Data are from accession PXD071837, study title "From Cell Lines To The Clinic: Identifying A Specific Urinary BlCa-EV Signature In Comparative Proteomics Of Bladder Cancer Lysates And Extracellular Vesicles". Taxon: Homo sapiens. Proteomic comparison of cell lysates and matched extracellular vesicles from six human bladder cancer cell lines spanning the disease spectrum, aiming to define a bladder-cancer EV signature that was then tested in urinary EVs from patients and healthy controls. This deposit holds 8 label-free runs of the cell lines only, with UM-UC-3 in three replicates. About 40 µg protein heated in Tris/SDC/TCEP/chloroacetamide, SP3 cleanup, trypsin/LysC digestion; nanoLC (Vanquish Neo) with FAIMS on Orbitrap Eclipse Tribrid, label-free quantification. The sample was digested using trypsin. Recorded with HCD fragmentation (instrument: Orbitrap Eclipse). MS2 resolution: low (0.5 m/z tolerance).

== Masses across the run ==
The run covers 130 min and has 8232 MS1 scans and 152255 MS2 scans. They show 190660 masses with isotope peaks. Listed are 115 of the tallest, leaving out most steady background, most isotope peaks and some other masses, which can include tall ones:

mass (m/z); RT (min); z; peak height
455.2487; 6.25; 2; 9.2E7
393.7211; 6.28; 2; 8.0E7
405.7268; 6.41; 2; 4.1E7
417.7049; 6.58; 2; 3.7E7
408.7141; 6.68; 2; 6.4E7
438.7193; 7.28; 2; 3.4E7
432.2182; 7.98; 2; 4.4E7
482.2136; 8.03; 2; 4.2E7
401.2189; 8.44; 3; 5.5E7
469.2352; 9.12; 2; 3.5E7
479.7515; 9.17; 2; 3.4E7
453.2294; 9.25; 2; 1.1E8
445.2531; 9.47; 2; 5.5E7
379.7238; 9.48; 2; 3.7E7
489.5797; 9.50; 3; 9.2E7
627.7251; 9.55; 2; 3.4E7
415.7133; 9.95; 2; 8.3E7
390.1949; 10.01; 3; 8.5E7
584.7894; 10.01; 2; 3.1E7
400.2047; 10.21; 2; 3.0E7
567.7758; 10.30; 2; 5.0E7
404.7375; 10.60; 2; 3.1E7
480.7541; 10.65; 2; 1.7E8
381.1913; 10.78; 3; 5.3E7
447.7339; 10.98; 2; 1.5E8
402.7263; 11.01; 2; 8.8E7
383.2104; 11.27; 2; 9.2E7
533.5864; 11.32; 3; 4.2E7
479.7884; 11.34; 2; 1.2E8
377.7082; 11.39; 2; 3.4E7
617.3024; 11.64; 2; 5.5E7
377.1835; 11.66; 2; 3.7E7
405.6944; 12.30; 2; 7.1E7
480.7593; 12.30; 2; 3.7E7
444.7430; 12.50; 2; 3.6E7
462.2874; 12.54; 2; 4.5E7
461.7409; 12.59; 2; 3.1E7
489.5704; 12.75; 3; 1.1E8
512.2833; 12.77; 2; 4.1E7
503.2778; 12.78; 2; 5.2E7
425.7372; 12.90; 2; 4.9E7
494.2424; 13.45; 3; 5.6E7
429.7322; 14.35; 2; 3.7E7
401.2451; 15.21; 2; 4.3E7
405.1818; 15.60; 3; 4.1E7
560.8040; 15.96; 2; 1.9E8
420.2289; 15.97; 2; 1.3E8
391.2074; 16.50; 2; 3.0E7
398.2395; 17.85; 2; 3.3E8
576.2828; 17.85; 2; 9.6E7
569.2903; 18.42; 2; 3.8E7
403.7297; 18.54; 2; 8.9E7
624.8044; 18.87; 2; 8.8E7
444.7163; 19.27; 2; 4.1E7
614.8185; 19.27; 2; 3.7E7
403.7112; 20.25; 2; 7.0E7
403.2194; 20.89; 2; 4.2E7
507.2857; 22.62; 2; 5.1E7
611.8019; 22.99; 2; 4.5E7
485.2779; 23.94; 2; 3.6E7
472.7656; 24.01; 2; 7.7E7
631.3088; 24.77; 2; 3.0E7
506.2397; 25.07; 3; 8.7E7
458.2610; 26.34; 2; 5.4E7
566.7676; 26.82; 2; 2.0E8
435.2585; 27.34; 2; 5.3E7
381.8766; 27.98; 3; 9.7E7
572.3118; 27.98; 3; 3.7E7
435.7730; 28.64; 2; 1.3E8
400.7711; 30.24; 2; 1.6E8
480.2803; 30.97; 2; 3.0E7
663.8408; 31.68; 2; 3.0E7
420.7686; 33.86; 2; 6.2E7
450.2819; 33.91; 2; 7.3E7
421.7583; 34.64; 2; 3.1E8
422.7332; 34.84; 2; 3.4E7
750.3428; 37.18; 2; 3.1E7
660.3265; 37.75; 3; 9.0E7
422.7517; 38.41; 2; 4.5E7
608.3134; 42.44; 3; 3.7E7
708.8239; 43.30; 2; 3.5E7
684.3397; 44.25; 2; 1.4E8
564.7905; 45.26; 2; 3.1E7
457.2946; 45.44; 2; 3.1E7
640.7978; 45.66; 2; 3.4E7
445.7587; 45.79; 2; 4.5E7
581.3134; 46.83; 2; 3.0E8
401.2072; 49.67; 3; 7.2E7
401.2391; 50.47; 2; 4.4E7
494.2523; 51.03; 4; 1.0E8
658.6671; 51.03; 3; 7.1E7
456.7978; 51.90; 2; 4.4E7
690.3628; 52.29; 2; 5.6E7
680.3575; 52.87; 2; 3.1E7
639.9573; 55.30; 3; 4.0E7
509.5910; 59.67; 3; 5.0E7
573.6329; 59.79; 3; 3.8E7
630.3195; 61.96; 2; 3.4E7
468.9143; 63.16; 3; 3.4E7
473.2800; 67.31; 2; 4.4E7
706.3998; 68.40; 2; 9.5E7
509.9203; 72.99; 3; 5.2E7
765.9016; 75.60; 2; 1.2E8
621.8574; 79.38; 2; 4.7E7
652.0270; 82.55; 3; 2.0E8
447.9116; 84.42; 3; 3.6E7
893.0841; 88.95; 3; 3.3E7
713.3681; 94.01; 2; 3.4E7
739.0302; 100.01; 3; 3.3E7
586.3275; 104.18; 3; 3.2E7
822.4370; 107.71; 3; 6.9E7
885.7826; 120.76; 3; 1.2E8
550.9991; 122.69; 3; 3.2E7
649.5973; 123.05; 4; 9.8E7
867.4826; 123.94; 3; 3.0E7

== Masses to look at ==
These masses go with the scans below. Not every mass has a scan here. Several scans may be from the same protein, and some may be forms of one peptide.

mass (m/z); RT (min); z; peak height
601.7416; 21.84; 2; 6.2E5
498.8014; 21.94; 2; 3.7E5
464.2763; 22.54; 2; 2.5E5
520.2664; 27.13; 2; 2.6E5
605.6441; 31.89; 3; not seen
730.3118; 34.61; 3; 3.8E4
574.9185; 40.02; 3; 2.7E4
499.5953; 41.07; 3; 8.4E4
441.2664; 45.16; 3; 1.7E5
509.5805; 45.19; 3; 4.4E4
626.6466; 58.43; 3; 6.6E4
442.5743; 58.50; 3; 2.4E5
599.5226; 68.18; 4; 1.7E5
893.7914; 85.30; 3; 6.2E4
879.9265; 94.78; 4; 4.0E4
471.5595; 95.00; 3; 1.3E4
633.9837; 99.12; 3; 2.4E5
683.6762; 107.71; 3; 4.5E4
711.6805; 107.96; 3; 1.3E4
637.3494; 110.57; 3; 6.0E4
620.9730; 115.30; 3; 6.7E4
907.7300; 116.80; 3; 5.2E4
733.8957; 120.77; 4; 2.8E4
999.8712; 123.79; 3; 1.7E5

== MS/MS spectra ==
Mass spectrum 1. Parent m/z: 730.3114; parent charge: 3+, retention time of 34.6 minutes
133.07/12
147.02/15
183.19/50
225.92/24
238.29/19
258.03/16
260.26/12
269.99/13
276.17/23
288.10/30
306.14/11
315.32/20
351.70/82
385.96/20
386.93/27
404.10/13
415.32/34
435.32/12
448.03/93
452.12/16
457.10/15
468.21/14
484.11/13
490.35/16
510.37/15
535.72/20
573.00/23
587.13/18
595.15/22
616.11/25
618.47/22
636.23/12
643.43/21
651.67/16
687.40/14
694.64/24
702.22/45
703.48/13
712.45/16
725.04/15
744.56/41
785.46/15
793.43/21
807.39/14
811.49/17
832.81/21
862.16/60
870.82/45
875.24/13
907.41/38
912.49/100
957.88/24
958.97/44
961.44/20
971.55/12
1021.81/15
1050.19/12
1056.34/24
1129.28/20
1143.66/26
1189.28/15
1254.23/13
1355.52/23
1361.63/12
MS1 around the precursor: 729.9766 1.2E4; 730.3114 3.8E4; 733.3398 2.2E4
Peak identities:
m/z 147.02: y(1) +K
m/z 276.17: y(2) +E
m/z 702.22: y(6)
m/z 351.70: y(6)^2+
m/z 912.49: y(8) +PL
m/z 1056.34: y(10) +GS
m/z 1143.66: y(11) +S
m/z 1355.52: y(13) +PD
m/z 870.82: y(16)^2+ +PC[Carbamidomethyl]Q
m/z 288.10: b(3) +SEA
m/z 448.03: b(4) +C[Carbamidomethyl]
m/z 1189.28: b(11)
m/z 595.15: b(11)^2+
m/z 687.40: b(13)^2+ +SP
m/z 1021.81: b(19)^2+
m/z 258.03: y(2)-H2O
m/z 269.99: b(3)-H2O
Ranked matches:
* SEAC[Carbamidomethyl]PC[Carbamidomethyl]QPDSGSPLPAEEEK via the M+1 peak (99%)
From: Protein scribble homolog (SCRIB, Q14160)

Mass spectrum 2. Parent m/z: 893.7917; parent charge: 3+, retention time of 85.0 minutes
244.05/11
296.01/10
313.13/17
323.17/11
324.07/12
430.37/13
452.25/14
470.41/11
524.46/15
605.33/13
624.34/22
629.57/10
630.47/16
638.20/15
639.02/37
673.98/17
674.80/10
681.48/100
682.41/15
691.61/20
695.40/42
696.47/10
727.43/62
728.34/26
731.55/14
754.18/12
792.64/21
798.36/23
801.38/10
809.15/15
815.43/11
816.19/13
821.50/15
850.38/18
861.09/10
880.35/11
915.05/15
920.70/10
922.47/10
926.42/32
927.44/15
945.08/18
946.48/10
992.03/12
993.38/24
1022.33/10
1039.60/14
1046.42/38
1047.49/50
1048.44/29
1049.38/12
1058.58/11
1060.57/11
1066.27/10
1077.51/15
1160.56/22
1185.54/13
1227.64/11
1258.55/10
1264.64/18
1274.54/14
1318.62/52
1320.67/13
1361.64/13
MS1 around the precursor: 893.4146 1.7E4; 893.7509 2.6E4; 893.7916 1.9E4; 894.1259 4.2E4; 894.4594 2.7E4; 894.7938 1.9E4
Peak identities:
m/z 430.37: y(4)
m/z 630.47: y(6) +EA
m/z 727.43: y(7) +P
m/z 798.36: y(8) +A
m/z 926.42: y(9) +Q
m/z 1039.60: y(10) +L
m/z 1264.64: y(13) +PGA
m/z 1361.64: y(14) +P
m/z 681.48: y(14)^2+
m/z 993.38: y(20)^2+
m/z 470.41: b(5)
m/z 695.40: b(7) +PQ
m/z 1318.62: b(13)
m/z 244.05: y(2)-H2O
m/z 452.25: b(5)-H2O
m/z 696.47: b(7) isotope
m/z 728.34: y(7) isotope
m/z 927.44: y(9) isotope
Ranked matches:
* PGTTLPQPPPATC[Carbamidomethyl]PPGALQAPEAPASR (90%)
From: E3 ubiquitin-protein ligase ZNF598 (ZNF598, Q86UK7)

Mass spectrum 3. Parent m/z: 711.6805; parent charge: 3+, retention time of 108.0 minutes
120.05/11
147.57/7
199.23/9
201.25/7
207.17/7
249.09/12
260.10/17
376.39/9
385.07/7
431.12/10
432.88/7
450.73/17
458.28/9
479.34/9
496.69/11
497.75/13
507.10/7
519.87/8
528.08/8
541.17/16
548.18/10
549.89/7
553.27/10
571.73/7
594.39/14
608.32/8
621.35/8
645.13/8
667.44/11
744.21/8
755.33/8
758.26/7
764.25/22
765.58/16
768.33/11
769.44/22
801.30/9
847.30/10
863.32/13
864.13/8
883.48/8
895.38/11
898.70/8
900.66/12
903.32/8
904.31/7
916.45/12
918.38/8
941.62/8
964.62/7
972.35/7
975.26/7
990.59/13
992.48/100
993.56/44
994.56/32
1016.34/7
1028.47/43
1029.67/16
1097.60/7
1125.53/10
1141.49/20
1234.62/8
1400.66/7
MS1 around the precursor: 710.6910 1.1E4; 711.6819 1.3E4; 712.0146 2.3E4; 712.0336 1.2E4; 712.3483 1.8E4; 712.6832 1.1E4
Peak identities:
m/z 147.57: y(2)^2+ +FK
m/z 594.39: y(5) +EGN
m/z 764.25: y(7) +GL
m/z 895.38: y(8) +M
m/z 992.48: y(9) +P
m/z 496.69: y(9)^2+
m/z 553.27: y(10)^2+ +I
m/z 769.44: b(7)
m/z 385.07: b(7)^2+
m/z 450.73: b(8)^2+ +M
m/z 1028.47: b(9) +Q
m/z 1141.49: b(10) +I
m/z 571.73: b(10)^2+
m/z 863.32: b(16)^2+
m/z 608.32: y(11)-H2O^2+
m/z 883.48: b(8)-NH3
m/z 201.25: a(2)
m/z 120.05: imm. F
m/z 993.56: y(9) isotope
Ranked matches:
* LN[Deamidated]HNAAFMQIPMGLEGNFK (35%)
* LNHN[Deamidated]AAFMQIPMGLEGNFK (35%)
* LNHNAAFMQ[Deamidated]IPMGLEGNFK (10%)
* other (20%)
From: Elongation factor G, mitochondrial (GFM1, Q96RP9), if the peptide is right

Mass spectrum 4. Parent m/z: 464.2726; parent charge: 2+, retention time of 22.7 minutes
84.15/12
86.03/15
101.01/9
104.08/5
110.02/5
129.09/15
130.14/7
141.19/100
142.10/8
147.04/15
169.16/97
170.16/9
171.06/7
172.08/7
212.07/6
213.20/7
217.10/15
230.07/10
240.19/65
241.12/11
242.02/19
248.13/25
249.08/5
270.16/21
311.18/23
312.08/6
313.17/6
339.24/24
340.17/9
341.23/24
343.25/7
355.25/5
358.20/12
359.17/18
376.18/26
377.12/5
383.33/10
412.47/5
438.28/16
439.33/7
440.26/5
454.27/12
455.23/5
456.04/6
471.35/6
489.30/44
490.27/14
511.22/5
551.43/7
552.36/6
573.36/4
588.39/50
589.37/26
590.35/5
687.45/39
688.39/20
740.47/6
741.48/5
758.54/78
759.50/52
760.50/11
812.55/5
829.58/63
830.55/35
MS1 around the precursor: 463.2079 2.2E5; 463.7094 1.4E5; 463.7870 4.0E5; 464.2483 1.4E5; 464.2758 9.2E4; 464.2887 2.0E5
Peak identities:
m/z 147.04: y(1) +K
m/z 248.13: y(2) +T
m/z 376.18: y(4) +AG
m/z 217.10: y(5)^2+ +G
m/z 242.02: b(2) +LQ
m/z 339.24: b(3) +P
m/z 129.09: y(1)-H2O
m/z 230.07: y(2)-H2O
m/z 358.20: y(4)-H2O
m/z 359.17: y(4)-NH3
m/z 311.18: a(3)
m/z 377.12: y(4) isotope
Ranked matches:
* LQPRGAGTK (99%)
From: Membrane progestin receptor epsilon (PAQR9, Q6ZVX9)

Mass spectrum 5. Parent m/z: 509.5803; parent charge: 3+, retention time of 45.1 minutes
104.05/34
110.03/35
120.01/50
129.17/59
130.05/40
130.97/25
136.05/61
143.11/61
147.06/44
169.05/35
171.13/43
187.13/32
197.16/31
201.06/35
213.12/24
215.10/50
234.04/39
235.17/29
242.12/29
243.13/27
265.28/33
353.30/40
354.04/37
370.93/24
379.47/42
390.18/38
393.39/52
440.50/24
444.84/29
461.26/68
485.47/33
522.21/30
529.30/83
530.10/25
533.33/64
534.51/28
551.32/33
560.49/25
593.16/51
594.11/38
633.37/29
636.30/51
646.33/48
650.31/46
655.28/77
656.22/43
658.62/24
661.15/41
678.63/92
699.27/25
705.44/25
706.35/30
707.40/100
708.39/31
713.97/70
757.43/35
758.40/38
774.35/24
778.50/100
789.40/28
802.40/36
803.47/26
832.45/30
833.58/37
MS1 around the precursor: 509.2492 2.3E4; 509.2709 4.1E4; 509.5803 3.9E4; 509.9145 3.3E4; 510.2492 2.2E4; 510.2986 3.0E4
Peak identities:
m/z 147.06: y(1) +K
m/z 393.39: y(3) +VF
m/z 522.21: y(4) +E
m/z 636.30: y(5) +N
m/z 658.62: y(11)^2+
m/z 129.17: y(1)-H2O
m/z 354.04: b(6)^2+ or y(6)^2+
m/z 110.03: imm. H
m/z 120.01: imm. F
Ranked matches:
* NPENHDIANEVFK (99%)
From: Sacsin (SACS, Q9NZJ4)

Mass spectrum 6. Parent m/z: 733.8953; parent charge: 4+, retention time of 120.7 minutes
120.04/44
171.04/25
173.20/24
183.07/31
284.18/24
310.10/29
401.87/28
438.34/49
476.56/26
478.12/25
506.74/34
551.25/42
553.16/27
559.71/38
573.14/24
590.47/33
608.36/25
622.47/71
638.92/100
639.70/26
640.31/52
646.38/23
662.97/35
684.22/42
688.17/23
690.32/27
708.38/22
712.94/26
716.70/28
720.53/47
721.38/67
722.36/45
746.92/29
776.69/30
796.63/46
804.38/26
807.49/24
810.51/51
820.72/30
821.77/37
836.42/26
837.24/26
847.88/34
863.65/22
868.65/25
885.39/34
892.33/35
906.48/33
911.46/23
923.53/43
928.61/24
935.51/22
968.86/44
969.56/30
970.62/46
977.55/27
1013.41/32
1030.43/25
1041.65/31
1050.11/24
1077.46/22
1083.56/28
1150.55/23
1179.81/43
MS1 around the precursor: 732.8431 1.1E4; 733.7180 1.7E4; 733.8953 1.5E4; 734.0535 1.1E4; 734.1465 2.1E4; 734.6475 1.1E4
Peak identities:
m/z 640.31: y(6)
m/z 810.51: y(8) +AV
m/z 923.53: y(9) +L
m/z 662.97: y(12)^2+ +C[Carbamidomethyl]QL
m/z 720.53: y(13)^2+ +D
m/z 776.69: y(14)^2+ +L
m/z 820.72: y(15)^2+ +S
m/z 590.47: y(16)^3+ +E
m/z 928.61: y(17)^2+ +S
m/z 1050.11: y(19)^2+ +EN
m/z 310.10: b(3) +PIV
m/z 438.34: b(4) +Q
m/z 551.25: b(5) +I
m/z 622.47: b(6) +A
m/z 721.38: b(7) +V
m/z 1077.46: b(10) +IEN
m/z 183.07: a(2)
m/z 935.51: a(9)
m/z 885.39: y(16)^2+ or b(16)^2+
Ranked matches:
* PIVQIAVIENSESLDC[Carbamidomethyl]QLLAVTHAGVR (99%)
From: Nuclear pore complex protein Nup155 (NUP155, O75694)

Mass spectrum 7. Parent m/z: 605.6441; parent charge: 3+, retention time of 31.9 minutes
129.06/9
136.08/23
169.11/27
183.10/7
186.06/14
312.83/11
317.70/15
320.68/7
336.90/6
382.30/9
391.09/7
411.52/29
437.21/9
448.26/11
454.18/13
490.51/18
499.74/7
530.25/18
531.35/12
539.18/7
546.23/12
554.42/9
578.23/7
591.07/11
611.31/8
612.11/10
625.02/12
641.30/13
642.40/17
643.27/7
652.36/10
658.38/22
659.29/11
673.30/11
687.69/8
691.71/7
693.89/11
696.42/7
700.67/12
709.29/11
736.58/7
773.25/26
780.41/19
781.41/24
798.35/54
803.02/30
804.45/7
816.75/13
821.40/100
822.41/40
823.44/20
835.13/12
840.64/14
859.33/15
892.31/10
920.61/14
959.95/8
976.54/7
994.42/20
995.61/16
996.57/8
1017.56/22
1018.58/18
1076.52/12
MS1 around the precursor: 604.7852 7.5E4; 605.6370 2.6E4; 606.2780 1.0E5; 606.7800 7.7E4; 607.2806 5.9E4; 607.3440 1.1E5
Peak identities:
m/z 530.25: y(4)
m/z 658.38: y(5) +Q
m/z 821.40: y(6) +Y
m/z 920.61: y(7) +V
m/z 1017.56: y(8) +P
m/z 798.35: b(7)
m/z 448.26: b(8)^2+ +P
m/z 994.42: b(9) +V
m/z 641.30: y(5)-NH3
m/z 804.45: y(6)-NH3
m/z 169.11: b(2)-H2O
m/z 454.18: b(4)-H2O
m/z 652.36: b(6)-H2O
m/z 976.54: b(9)-H2O
m/z 136.08: imm. Y
m/z 659.29: y(5) isotope
m/z 822.41: y(6) isotope
m/z 1018.58: y(8) isotope
Ranked matches:
* EGQ[Deamidated]RPTQPVYQIQNR (65%)
* EGQRPTQ[Deamidated]PVYQIQNR (20%)
* other (15%)
From: Nonsense-mediated mRNA decay factor SMG9 (SMG9, Q9H0W8)

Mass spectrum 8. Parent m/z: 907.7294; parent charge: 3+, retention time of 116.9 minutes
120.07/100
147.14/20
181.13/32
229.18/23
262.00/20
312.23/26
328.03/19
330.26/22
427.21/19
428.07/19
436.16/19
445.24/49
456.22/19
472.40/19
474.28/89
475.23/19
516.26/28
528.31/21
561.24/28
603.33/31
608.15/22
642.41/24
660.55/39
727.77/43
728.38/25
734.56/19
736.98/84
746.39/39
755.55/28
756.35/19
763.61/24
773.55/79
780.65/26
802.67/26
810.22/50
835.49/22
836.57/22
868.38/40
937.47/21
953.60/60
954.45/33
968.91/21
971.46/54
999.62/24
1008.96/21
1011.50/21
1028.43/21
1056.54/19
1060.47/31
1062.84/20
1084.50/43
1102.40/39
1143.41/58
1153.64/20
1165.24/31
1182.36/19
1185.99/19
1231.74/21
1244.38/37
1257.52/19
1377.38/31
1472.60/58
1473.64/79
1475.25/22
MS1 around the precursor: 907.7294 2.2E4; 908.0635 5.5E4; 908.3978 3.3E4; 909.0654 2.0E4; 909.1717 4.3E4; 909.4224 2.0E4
Peak identities:
m/z 147.14: y(1) +K
m/z 474.28: y(4) +PDD
m/z 561.24: y(5) +S
m/z 868.38: y(7) +C[Carbamidomethyl]F
m/z 1028.43: y(8) +C[Carbamidomethyl]
m/z 1143.41: y(9) +D
m/z 1244.38: y(10) +T
m/z 1472.60: y(12) +PM
m/z 736.98: y(12)^2+
m/z 810.22: y(13)^2+ +F
m/z 1182.36: y(21)^2+
m/z 445.24: b(4)
m/z 516.26: b(5) +A
m/z 603.33: b(6) +S
m/z 773.55: b(8) +GL
m/z 971.46: b(10) +PT
m/z 456.22: y(4)-H2O
m/z 427.21: b(4)-H2O
m/z 642.41: b(7)-H2O
m/z 330.26: a(3)
m/z 120.07: imm. F
m/z 475.23: y(4) isotope
Ranked matches:
* PLFSASGLPTMFPMTDC[Carbamidomethyl]C[Carbamidomethyl]FSPDDK (99%)
From: WD repeat-containing protein 70 (WDR70, Q9NW82)

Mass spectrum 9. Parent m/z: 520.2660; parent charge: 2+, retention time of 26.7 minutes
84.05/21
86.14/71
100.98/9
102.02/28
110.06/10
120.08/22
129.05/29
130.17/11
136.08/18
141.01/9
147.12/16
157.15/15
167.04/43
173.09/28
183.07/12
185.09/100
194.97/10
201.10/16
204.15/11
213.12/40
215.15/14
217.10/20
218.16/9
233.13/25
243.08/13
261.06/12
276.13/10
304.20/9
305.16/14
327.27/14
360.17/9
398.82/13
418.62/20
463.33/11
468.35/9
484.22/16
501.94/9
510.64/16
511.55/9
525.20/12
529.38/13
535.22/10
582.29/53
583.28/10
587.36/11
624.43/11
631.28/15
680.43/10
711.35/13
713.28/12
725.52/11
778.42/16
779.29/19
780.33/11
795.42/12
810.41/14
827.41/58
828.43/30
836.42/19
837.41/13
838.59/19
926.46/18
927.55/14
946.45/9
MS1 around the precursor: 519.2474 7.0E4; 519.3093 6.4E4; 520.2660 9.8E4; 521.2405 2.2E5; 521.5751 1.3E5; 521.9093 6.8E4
Peak identities:
m/z 147.12: y(1) +K
m/z 204.15: y(2) +G
m/z 305.16: y(3) +T
m/z 468.35: y(4) +Y
m/z 525.20: y(5) +G
m/z 582.29: y(6) +G
m/z 713.28: y(7) +M
m/z 827.41: y(8) +N
m/z 926.46: y(9) +V
m/z 213.12: b(2) +LV
m/z 327.27: b(3) +N
m/z 836.42: b(8)
m/z 185.09: a(2)
m/z 136.08: imm. Y
m/z 583.28: y(6) isotope
m/z 828.43: y(8) isotope
m/z 837.41: b(8) isotope
m/z 927.55: y(9) isotope
Ranked matches:
* LVNMGGYTGK (99%)
From: Schlafen family member 11 (SLFN11, Q7Z7L1) (or a close relative)

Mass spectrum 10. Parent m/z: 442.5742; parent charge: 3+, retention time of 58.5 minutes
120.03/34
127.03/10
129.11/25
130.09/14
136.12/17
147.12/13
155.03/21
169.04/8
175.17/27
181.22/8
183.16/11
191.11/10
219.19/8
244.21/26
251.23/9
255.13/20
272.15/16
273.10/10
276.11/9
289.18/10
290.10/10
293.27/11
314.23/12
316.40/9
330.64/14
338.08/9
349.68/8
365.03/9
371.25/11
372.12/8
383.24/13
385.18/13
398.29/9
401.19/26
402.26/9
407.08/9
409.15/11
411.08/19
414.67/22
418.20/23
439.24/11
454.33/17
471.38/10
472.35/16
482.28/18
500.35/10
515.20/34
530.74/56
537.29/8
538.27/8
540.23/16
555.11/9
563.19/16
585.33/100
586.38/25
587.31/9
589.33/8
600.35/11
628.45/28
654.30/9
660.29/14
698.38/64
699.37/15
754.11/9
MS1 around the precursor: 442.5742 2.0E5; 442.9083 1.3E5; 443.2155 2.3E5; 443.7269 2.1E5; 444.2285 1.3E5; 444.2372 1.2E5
Peak identities:
m/z 147.12: y(1) +K
m/z 244.21: y(2) +P
m/z 698.38: y(6)
m/z 349.68: y(6)^2+
m/z 407.08: y(7)^2+ +N
m/z 314.23: b(3) +EAL
m/z 385.18: b(4) +A
m/z 628.45: b(6) +EN
m/z 183.16: b(2)-H2O
m/z 471.38: y(4) or y(8)^2+
m/z 699.37: y(6) isotope
Ranked matches:
* EALAENNLNLPK (95%)
From: Interleukin-6 (IL6, P05231)

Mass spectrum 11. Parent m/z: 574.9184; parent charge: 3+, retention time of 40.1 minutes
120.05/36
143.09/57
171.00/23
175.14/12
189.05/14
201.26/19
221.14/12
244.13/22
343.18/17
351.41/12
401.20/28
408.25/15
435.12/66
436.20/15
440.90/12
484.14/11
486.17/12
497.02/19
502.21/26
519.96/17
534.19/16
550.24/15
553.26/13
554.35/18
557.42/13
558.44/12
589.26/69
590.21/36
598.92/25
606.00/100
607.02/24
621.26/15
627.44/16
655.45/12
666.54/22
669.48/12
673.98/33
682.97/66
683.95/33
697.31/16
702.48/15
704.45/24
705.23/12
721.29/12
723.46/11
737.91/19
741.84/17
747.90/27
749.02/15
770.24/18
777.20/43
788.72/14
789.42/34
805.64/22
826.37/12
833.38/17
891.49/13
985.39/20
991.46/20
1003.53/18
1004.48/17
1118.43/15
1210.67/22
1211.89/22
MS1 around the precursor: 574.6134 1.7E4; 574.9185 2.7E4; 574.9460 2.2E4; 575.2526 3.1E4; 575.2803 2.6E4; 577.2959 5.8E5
Peak identities:
m/z 175.14: y(1) +R
m/z 401.20: y(3) +PE
m/z 201.26: y(3)^2+
m/z 502.21: y(4) +T
m/z 589.26: y(5) +S
m/z 702.48: y(6) +L
m/z 789.42: y(7) +S
m/z 833.38: b(7)
m/z 408.25: b(7)-H2O^2+
m/z 120.05: imm. F
m/z 590.21: y(5) isotope
Ranked matches:
* C[Carbamidomethyl]DADHSFTSLSTPER (99%)
From: PMS1 protein homolog 1 (PMS1, P54277)

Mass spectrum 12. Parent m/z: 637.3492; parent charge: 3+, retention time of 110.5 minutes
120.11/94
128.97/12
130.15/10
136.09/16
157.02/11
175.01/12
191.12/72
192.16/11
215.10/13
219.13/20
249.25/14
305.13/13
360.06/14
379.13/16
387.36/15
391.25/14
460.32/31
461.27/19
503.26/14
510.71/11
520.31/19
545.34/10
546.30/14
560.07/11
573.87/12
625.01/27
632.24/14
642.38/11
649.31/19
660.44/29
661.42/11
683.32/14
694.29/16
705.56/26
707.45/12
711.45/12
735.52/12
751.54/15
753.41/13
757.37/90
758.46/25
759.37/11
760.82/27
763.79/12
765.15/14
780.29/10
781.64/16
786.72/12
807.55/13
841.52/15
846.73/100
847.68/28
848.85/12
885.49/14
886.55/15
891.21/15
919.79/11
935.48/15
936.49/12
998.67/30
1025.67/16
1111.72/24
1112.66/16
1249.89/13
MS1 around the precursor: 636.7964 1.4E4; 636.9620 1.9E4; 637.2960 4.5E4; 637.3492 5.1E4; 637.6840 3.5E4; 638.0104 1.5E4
Peak identities:
m/z 387.36: y(3) +VLR
m/z 660.44: y(5) +C[Carbamidomethyl]L
m/z 757.37: y(6) +P
m/z 885.49: y(7) +Q
m/z 998.67: y(8) +L
m/z 1111.72: y(9) +L
m/z 625.01: y(10)^2+ +H
m/z 760.82: y(13)^2+ +VTA
m/z 846.73: y(15)^2+ +GD
m/z 219.13: b(2) +AF
m/z 391.25: b(4) +GD
m/z 1025.67: b(10)
m/z 642.38: y(5)-H2O
m/z 753.41: b(14)-H2O^2+
m/z 191.12: a(2)
m/z 120.11: imm. F
m/z 661.42: y(5) isotope
m/z 758.46: y(6) isotope
m/z 1112.66: y(9) isotope
Ranked matches:
* AFGDVTAHLLQPC[Carbamidomethyl]LVLR (99%)
From: Unhealthy ribosome biogenesis protein 2 homolog (URB2, Q14146)

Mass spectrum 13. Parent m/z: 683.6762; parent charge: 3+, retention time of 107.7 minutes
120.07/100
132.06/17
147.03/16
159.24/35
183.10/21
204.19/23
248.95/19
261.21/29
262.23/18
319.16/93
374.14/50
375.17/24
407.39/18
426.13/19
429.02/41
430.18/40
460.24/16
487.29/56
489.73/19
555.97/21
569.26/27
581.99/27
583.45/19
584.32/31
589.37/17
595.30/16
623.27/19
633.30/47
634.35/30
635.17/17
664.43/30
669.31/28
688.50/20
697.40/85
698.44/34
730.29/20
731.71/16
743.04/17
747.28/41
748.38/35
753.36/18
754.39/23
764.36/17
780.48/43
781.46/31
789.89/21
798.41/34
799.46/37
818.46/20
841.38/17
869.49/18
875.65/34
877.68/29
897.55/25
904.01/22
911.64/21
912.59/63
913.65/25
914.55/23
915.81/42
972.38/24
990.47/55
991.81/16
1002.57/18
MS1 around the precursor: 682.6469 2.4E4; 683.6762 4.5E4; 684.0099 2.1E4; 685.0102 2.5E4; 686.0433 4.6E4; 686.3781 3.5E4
Peak identities:
m/z 147.03: y(1) +K
m/z 204.19: y(2) +G
m/z 319.16: y(3) +D
m/z 633.30: y(5) +WQ
m/z 747.28: y(6) +N
m/z 990.47: y(8) +N[Deamidated]Q
m/z 569.26: y(9)^2+ +F
m/z 487.29: b(4)
m/z 584.32: b(5) +P
m/z 697.40: b(6) +I
m/z 798.41: b(7) +T
m/z 912.59: b(8) +N
m/z 730.29: y(6)-NH3
m/z 972.38: y(8)-H2O
m/z 780.48: b(7)-H2O
m/z 183.10: a(2)
m/z 374.14: b(3) or y(6)^2+
m/z 120.07: imm. F
m/z 159.24: imm. W
m/z 698.44: b(6) isotope
m/z 913.65: b(8) isotope
Ranked matches:
* IPYLPITNFN[Deamidated]QNWQDGK (80%)
* IPYLPITNFNQN[Deamidated]WQDGK (10%)
* IPYLPITNFNQ[Deamidated]NWQDGK (5%)
From: Filamin-B (FLNB, O75369)

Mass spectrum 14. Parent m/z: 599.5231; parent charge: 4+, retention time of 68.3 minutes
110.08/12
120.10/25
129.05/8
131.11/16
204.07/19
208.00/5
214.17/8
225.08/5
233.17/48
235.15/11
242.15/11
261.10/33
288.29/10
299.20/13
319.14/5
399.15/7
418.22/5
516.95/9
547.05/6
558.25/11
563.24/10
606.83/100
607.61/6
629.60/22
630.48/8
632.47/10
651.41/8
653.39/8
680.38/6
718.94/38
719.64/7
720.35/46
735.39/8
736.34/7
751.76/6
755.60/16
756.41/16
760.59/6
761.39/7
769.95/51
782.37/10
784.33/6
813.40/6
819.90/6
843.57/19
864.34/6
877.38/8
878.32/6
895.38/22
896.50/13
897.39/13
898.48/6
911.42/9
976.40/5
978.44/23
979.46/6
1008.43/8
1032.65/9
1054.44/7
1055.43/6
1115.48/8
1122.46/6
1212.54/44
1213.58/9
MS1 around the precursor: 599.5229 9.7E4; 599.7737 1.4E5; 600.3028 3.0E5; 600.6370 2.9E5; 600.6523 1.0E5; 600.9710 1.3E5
Peak identities:
m/z 204.07: y(2) +GK
m/z 319.14: y(3) +D
m/z 735.39: y(7)
m/z 895.38: y(8) +C[Carbamidomethyl]
m/z 1032.65: y(9) +H
m/z 516.95: y(9)^2+
m/z 629.60: y(11)^2+ +PQ
m/z 819.90: y(14)^2+ +HMI
m/z 547.05: y(14)^3+
m/z 680.38: y(18)^3+
m/z 718.94: y(19)^3+ +N[Deamidated]
m/z 761.39: y(20)^3+ +Q
m/z 242.15: b(2) +LQ
m/z 129.05: y(1)-H2O
m/z 225.08: b(2)-NH3
m/z 1008.43: b(9)-NH3
m/z 214.17: a(2)
m/z 110.08: imm. H
m/z 896.50: y(8) isotope
Ranked matches:
* LQN[Deamidated]GDLDHMIPQHC[Carbamidomethyl]SSELDGK (95%)
From: Metal cation symporter ZIP14 (SLC39A14, Q15043)

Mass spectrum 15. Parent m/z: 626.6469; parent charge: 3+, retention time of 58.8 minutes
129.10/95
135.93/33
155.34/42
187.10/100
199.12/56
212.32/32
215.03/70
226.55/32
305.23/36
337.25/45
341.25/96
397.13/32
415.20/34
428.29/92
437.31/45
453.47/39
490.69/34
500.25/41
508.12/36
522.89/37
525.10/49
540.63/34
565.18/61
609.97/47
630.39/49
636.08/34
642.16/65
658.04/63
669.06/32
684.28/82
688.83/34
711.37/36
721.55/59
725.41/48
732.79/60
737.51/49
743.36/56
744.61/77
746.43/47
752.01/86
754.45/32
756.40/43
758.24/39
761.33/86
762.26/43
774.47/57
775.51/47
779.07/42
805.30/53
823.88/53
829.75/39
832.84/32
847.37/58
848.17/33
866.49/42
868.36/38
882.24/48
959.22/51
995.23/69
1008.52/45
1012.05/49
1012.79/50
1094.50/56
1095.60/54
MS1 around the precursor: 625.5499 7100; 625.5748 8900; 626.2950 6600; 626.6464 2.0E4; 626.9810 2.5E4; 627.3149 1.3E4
Peak identities:
m/z 341.25: y(3) +PPK
m/z 428.29: y(4) +S
m/z 565.18: y(5) +H
m/z 866.49: y(8) +SDV
m/z 490.69: y(9)^2+ +L
m/z 1094.50: y(10) +D
m/z 732.79: y(14)^2+
m/z 761.33: y(15)^2+ +G
Ranked matches:
* GPTTGEGALDLSDVHSPPK (99%)
From: Centrosomal protein 43 (CEP43, O95684)

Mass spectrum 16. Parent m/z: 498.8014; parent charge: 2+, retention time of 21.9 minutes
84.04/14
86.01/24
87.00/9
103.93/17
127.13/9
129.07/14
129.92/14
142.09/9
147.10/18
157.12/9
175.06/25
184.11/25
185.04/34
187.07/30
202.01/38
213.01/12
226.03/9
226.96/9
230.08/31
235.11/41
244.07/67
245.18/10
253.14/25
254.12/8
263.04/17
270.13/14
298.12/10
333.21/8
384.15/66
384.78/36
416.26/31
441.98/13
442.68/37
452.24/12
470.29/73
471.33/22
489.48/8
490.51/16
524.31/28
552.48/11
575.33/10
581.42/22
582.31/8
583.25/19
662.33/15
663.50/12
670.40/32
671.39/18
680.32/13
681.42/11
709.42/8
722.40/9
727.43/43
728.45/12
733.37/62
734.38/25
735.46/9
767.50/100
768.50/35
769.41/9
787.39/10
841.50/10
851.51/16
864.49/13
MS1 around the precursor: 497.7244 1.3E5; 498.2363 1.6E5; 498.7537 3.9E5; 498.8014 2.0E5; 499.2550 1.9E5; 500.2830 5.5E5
Peak identities:
m/z 175.06: y(1) +R
m/z 416.26: y(3) +QL
m/z 727.43: y(6) +PVD
m/z 442.68: y(7)^2+ +R
m/z 270.13: b(2) +LR
m/z 581.42: b(5) +PVD
m/z 709.42: b(6) +Q
m/z 157.12: y(1)-H2O
m/z 253.14: b(2)-NH3
m/z 582.31: b(5) isotope
m/z 728.45: y(6) isotope
Ranked matches:
* LRPVDQLR (70%)
* other (30%)
From: Nuclear pore complex protein Nup155 (NUP155, O75694), if the peptide is right

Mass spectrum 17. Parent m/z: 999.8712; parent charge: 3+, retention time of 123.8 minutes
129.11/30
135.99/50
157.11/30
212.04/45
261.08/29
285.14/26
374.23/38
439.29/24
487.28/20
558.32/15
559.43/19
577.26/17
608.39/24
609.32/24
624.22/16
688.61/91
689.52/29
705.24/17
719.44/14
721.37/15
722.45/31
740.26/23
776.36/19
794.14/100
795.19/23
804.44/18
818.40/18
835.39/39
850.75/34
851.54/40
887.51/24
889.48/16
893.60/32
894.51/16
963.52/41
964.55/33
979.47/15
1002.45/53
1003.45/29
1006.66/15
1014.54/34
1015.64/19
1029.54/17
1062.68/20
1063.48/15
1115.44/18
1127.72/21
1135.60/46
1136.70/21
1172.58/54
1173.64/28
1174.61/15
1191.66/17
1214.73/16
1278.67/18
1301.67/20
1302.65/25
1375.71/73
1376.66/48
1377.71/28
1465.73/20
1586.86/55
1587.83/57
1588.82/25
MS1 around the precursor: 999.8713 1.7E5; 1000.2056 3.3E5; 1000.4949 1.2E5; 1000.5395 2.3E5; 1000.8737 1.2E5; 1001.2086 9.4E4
Peak identities:
m/z 261.08: y(2) +NK
m/z 374.23: y(3) +L
m/z 487.28: y(4) +I
m/z 558.32: y(5) +A
m/z 721.37: y(6) +Y
m/z 835.39: y(7) +N
m/z 963.52: y(8) +Q
m/z 1062.68: y(9) +V
m/z 1191.66: y(10) +E
m/z 1278.67: y(11) +S
m/z 1375.71: y(12) +P
m/z 688.61: y(12)^2+
m/z 1586.86: y(14) +PN
m/z 794.14: y(14)^2+
m/z 850.75: y(15)^2+ +L
m/z 157.11: b(2) +GV
m/z 285.14: b(3) +Q
m/z 608.39: b(6) +PLL
m/z 893.60: b(9) +DAV
m/z 1006.66: b(10) +L
m/z 1135.60: b(11) +E
m/z 818.40: y(7)-NH3
m/z 776.36: b(8)-H2O
m/z 851.54: b(16)-H2O^2+
m/z 129.11: a(2) or y(1)-H2O
m/z 135.99: imm. Y
m/z 894.51: b(9) isotope
m/z 1063.48: y(9) isotope
m/z 1136.70: b(11) isotope
m/z 1376.66: y(12) isotope
m/z 1587.83: y(14) isotope
Ranked matches:
* GVQPLLDAVLEYLPNPSEVQNYAILNK (99%)
From: Elongation factor G, mitochondrial (GFM1, Q96RP9)

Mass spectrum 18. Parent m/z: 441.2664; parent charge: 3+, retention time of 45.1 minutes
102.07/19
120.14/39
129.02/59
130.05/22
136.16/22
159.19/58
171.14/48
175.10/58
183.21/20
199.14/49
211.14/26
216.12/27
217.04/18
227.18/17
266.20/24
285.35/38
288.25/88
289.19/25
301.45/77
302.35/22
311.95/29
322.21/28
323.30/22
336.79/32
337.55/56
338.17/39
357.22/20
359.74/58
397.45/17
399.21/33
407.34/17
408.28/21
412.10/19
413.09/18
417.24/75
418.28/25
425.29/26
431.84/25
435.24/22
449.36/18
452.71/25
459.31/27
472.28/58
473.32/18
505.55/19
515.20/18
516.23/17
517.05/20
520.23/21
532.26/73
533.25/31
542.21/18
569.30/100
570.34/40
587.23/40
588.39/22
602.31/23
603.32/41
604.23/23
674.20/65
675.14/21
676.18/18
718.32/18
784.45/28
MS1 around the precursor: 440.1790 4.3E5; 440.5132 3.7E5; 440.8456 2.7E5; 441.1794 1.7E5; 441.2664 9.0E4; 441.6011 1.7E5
Peak identities:
m/z 175.10: y(1) +R
m/z 472.28: y(4) +PAE
m/z 569.30: y(5) +P
m/z 285.35: y(5)^2+
m/z 784.45: y(7) +SK
m/z 449.36: y(8)^2+ +L
m/z 337.55: y(9)^3+ +I
m/z 199.14: b(2) +TP
m/z 425.29: b(4) +II
m/z 357.22: y(3)-H2O
m/z 171.14: a(2)
m/z 473.32: y(4) isotope
m/z 570.34: y(5) isotope
Ranked matches:
* TPIILSKPPAER (99%)
From: Nonsense-mediated mRNA decay factor SMG9 (SMG9, Q9H0W8)

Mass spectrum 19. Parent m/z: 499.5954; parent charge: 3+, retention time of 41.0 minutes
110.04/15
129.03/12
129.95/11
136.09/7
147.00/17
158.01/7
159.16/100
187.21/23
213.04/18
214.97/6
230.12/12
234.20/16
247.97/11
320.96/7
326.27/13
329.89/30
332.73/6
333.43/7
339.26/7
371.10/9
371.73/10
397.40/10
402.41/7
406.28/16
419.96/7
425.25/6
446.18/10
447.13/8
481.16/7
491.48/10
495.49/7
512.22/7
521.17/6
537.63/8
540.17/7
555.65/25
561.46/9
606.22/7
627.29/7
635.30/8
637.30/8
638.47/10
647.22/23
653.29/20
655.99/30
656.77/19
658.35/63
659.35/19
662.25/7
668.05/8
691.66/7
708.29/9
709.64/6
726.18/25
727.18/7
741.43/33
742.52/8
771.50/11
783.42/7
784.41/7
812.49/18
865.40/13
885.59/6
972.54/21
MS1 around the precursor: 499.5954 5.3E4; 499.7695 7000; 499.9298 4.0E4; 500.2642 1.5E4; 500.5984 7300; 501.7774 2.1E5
Peak identities:
m/z 147.00: y(1) +K
m/z 234.20: y(2) +S
m/z 446.18: y(4) +IV
m/z 561.46: y(5) +D
m/z 658.35: y(6) +P
m/z 329.89: y(6)^2+
m/z 771.50: y(7) +L
m/z 885.59: y(8) +N
m/z 972.54: y(9) +S
m/z 555.65: y(10)^2+ +H
m/z 655.99: y(12)^2+ +SN
m/z 187.21: b(2) +SV
m/z 726.18: b(7)
m/z 708.29: b(7)-H2O
m/z 159.16: a(2)
m/z 110.04: imm. H
m/z 659.35: y(6) isotope
m/z 727.18: b(7) isotope
Ranked matches:
* SVSNHSNLPDIVSK (99%)
From: N-alpha-acetyltransferase 16, NatA auxiliary subunit (NAA16, Q6N069)

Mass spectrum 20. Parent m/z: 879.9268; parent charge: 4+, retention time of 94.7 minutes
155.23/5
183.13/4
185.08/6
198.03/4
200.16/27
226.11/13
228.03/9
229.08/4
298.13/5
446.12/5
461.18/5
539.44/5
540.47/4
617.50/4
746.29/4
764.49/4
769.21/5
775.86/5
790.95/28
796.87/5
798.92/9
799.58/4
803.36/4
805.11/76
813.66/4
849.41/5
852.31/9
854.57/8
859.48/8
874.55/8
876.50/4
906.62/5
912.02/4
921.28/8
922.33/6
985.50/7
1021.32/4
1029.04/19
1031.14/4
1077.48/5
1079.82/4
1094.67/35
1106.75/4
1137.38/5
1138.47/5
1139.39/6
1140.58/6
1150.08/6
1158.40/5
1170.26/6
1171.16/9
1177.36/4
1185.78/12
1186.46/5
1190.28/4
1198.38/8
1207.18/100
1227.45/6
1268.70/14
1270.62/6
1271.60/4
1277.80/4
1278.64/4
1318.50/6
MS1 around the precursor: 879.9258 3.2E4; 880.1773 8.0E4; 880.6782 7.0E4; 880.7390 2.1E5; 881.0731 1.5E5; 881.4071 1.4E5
Peak identities:
m/z 446.12: y(4)
m/z 1268.70: y(12)
m/z 1185.78: y(23)^2+
m/z 790.95: y(23)^3+
m/z 1277.80: y(25)^2+ +PS
m/z 852.31: y(25)^3+
m/z 1029.04: y(30)^3+
m/z 874.55: y(17)-H2O^2+
m/z 183.13: b(2)-H2O
m/z 746.29: b(7)-NH3
m/z 859.48: b(8)-NH3
Ranked matches:
* LSTMQDSLSPSPPVSSHPLDGDGHVSLETVSPDK (90%)
From: Huntingtin (HTT, P42858)

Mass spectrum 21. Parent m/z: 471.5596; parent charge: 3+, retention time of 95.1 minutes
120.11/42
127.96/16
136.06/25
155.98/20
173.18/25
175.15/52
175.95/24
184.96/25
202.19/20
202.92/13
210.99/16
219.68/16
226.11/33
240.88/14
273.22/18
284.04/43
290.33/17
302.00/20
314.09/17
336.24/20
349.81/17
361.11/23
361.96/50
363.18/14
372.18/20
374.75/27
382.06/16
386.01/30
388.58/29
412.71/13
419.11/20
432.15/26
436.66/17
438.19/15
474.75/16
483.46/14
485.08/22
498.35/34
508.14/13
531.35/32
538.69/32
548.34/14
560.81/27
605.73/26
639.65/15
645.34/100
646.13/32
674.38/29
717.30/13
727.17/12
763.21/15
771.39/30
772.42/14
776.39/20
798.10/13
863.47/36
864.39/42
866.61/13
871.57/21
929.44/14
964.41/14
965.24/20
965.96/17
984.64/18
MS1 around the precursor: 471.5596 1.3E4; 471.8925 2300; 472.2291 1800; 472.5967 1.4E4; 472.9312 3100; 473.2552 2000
Peak identities:
m/z 175.15: y(1) +R
m/z 361.11: y(3) +SV
m/z 498.35: y(4) +H
m/z 645.34: y(5) +F
m/z 776.39: y(6) +M
m/z 863.47: y(7) +S
m/z 964.41: y(8) +T
m/z 432.15: y(7)^2+ or b(4)-NH3
m/z 120.11: imm. F
Ranked matches:
* DSVFTSMFHSVR (99%)
From: Unhealthy ribosome biogenesis protein 2 homolog (URB2, Q14146)

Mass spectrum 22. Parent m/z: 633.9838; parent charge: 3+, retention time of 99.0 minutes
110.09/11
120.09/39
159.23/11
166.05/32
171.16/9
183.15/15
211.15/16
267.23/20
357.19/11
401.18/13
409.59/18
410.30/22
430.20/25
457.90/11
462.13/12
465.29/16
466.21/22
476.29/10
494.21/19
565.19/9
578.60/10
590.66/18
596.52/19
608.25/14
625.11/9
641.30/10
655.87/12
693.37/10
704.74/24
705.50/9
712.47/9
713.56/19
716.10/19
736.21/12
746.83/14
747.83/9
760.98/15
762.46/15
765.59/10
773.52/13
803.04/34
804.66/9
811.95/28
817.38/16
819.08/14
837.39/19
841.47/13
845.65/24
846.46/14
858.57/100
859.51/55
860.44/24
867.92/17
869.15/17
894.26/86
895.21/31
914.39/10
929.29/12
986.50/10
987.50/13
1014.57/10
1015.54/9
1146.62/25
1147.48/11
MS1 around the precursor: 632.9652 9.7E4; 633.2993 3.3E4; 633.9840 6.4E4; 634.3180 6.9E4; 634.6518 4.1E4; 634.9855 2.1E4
Peak identities:
m/z 166.05: y(1) +F
m/z 267.23: y(2) +T
m/z 858.57: y(7)
m/z 430.20: y(7)^2+
m/z 986.50: y(8) +Q
m/z 494.21: y(8)^2+
m/z 1146.62: y(9) +C[Carbamidomethyl]
m/z 716.10: y(11)^2+ +HF
m/z 765.59: y(12)^2+ +V
m/z 845.65: y(13)^2+ +C[Carbamidomethyl]
m/z 894.26: y(14)^2+ +P
m/z 596.52: y(14)^3+
m/z 211.15: b(2) +LP
m/z 914.39: b(7)
m/z 457.90: b(7)^2+
m/z 712.47: b(11)^2+
m/z 760.98: b(12)^2+ +P
m/z 817.38: b(13)^2+ +I
m/z 867.92: b(14)^2+ +T
m/z 183.15: a(2)
m/z 110.09: imm. H
m/z 120.09: imm. F
m/z 859.51: y(7) isotope
m/z 1147.48: y(9) isotope
Ranked matches:
* LPC[Carbamidomethyl]VHFC[Carbamidomethyl]QPQRPITF (99%)
From: Schlafen family member 11 (SLFN11, Q7Z7L1)

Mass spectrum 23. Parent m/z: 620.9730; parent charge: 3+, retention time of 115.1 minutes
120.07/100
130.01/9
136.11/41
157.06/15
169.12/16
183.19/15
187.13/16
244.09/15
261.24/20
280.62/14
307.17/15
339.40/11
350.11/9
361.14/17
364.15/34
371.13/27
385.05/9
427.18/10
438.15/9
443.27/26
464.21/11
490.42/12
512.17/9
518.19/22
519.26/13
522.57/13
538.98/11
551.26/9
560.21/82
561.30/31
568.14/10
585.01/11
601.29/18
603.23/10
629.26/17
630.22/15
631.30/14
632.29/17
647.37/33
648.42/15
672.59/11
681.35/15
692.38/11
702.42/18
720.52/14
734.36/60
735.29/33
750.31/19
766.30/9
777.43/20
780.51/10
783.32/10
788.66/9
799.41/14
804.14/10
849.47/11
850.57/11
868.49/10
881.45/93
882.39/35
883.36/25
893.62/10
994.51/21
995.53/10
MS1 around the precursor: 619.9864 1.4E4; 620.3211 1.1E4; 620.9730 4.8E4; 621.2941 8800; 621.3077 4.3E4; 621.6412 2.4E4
Peak identities:
m/z 307.17: y(2) +C[Carbamidomethyl]K
m/z 364.15: y(3) +G
m/z 560.21: y(5) +PV
m/z 647.37: y(6) +S
m/z 734.36: y(7) +S
m/z 994.51: y(9) +IF
m/z 187.13: b(2) +VS
m/z 350.11: b(3) +Y
m/z 169.12: b(2)-H2O
m/z 692.38: a(6)
m/z 280.62: y(5)^2+ or b(5)^2+
m/z 881.45: y(8) or y(15)^2+
m/z 120.07: imm. F
m/z 136.11: imm. Y
m/z 561.30: y(5) isotope
m/z 648.42: y(6) isotope
m/z 735.29: y(7) isotope
m/z 995.53: y(9) isotope
Ranked matches:
* VSYPLC[Carbamidomethyl]FIFSSPVGC[Carbamidomethyl]K (99%)
From: Glia maturation factor beta (GMFB, P60983) (or a close relative)

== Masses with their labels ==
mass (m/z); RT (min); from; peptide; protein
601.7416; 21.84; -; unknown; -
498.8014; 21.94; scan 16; LRPVDQLR (uncertain); NUP155, if the peptide is right
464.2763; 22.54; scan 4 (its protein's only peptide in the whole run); LQPRGAGTK; PAQR9 (rests on one peptide)
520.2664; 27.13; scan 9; LVNMGGYTGK; SLFN11 (or a close relative)
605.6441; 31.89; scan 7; EGQ[Deamidated]RPTQPVYQIQNR (site uncertain); SMG9
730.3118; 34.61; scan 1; SEAC[Carbamidomethyl]PC[Carbamidomethyl]QPDSGSPLPAEEEK via the M+1 peak; SCRIB
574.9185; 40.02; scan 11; C[Carbamidomethyl]DADHSFTSLSTPER; PMS1
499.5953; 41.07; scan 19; SVSNHSNLPDIVSK; NAA16
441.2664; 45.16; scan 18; TPIILSKPPAER; SMG9
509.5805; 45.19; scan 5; NPENHDIANEVFK; SACS
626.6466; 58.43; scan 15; GPTTGEGALDLSDVHSPPK; CEP43
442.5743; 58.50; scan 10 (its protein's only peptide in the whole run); EALAENNLNLPK; IL6 (rests on one peptide)
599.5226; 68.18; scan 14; LQN[Deamidated]GDLDHMIPQHC[Carbamidomethyl]SSELDGK; SLC39A14
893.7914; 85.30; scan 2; PGTTLPQPPPATC[Carbamidomethyl]PPGALQAPEAPASR; ZNF598
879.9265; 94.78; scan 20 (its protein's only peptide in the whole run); LSTMQDSLSPSPPVSSHPLDGDGHVSLETVSPDK; HTT (rests on one peptide)
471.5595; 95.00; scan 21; DSVFTSMFHSVR; URB2
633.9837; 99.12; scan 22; LPC[Carbamidomethyl]VHFC[Carbamidomethyl]QPQRPITF; SLFN11
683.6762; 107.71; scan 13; IPYLPITNFN[Deamidated]QNWQDGK (site uncertain); FLNB
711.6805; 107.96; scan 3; LN[Deamidated]HNAAFMQIPMGLEGNFK (only a guess); GFM1, if the peptide is right
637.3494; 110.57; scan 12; AFGDVTAHLLQPC[Carbamidomethyl]LVLR; URB2
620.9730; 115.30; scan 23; VSYPLC[Carbamidomethyl]FIFSSPVGC[Carbamidomethyl]K; GMFB (or a close relative)
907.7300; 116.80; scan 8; PLFSASGLPTMFPMTDC[Carbamidomethyl]C[Carbamidomethyl]FSPDDK; WDR70
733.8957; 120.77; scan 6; PIVQIAVIENSESLDC[Carbamidomethyl]QLLAVTHAGVR; NUP155
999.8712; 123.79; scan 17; GVQPLLDAVLEYLPNPSEVQNYAILNK; GFM1

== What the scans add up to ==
- Scans 7 and 18: 2 peptides of Nonsense-mediated mRNA decay factor SMG9 (SMG9, Q9H0W8). These scans cover residues 64-75 and 138-152 of its 520 residues.
- Scans 9 and 22: 2 peptides of Schlafen family member 11 (SLFN11, Q7Z7L1). These scans cover residues 281-295 and 498-507 of its 901 residues. 1 of the peptides could also come from a close relative.
- Scans 12 and 21: 2 peptides of Unhealthy ribosome biogenesis protein 2 homolog (URB2, Q14146). These scans cover residues 193-209 and 1196-1207 of its 1524 residues.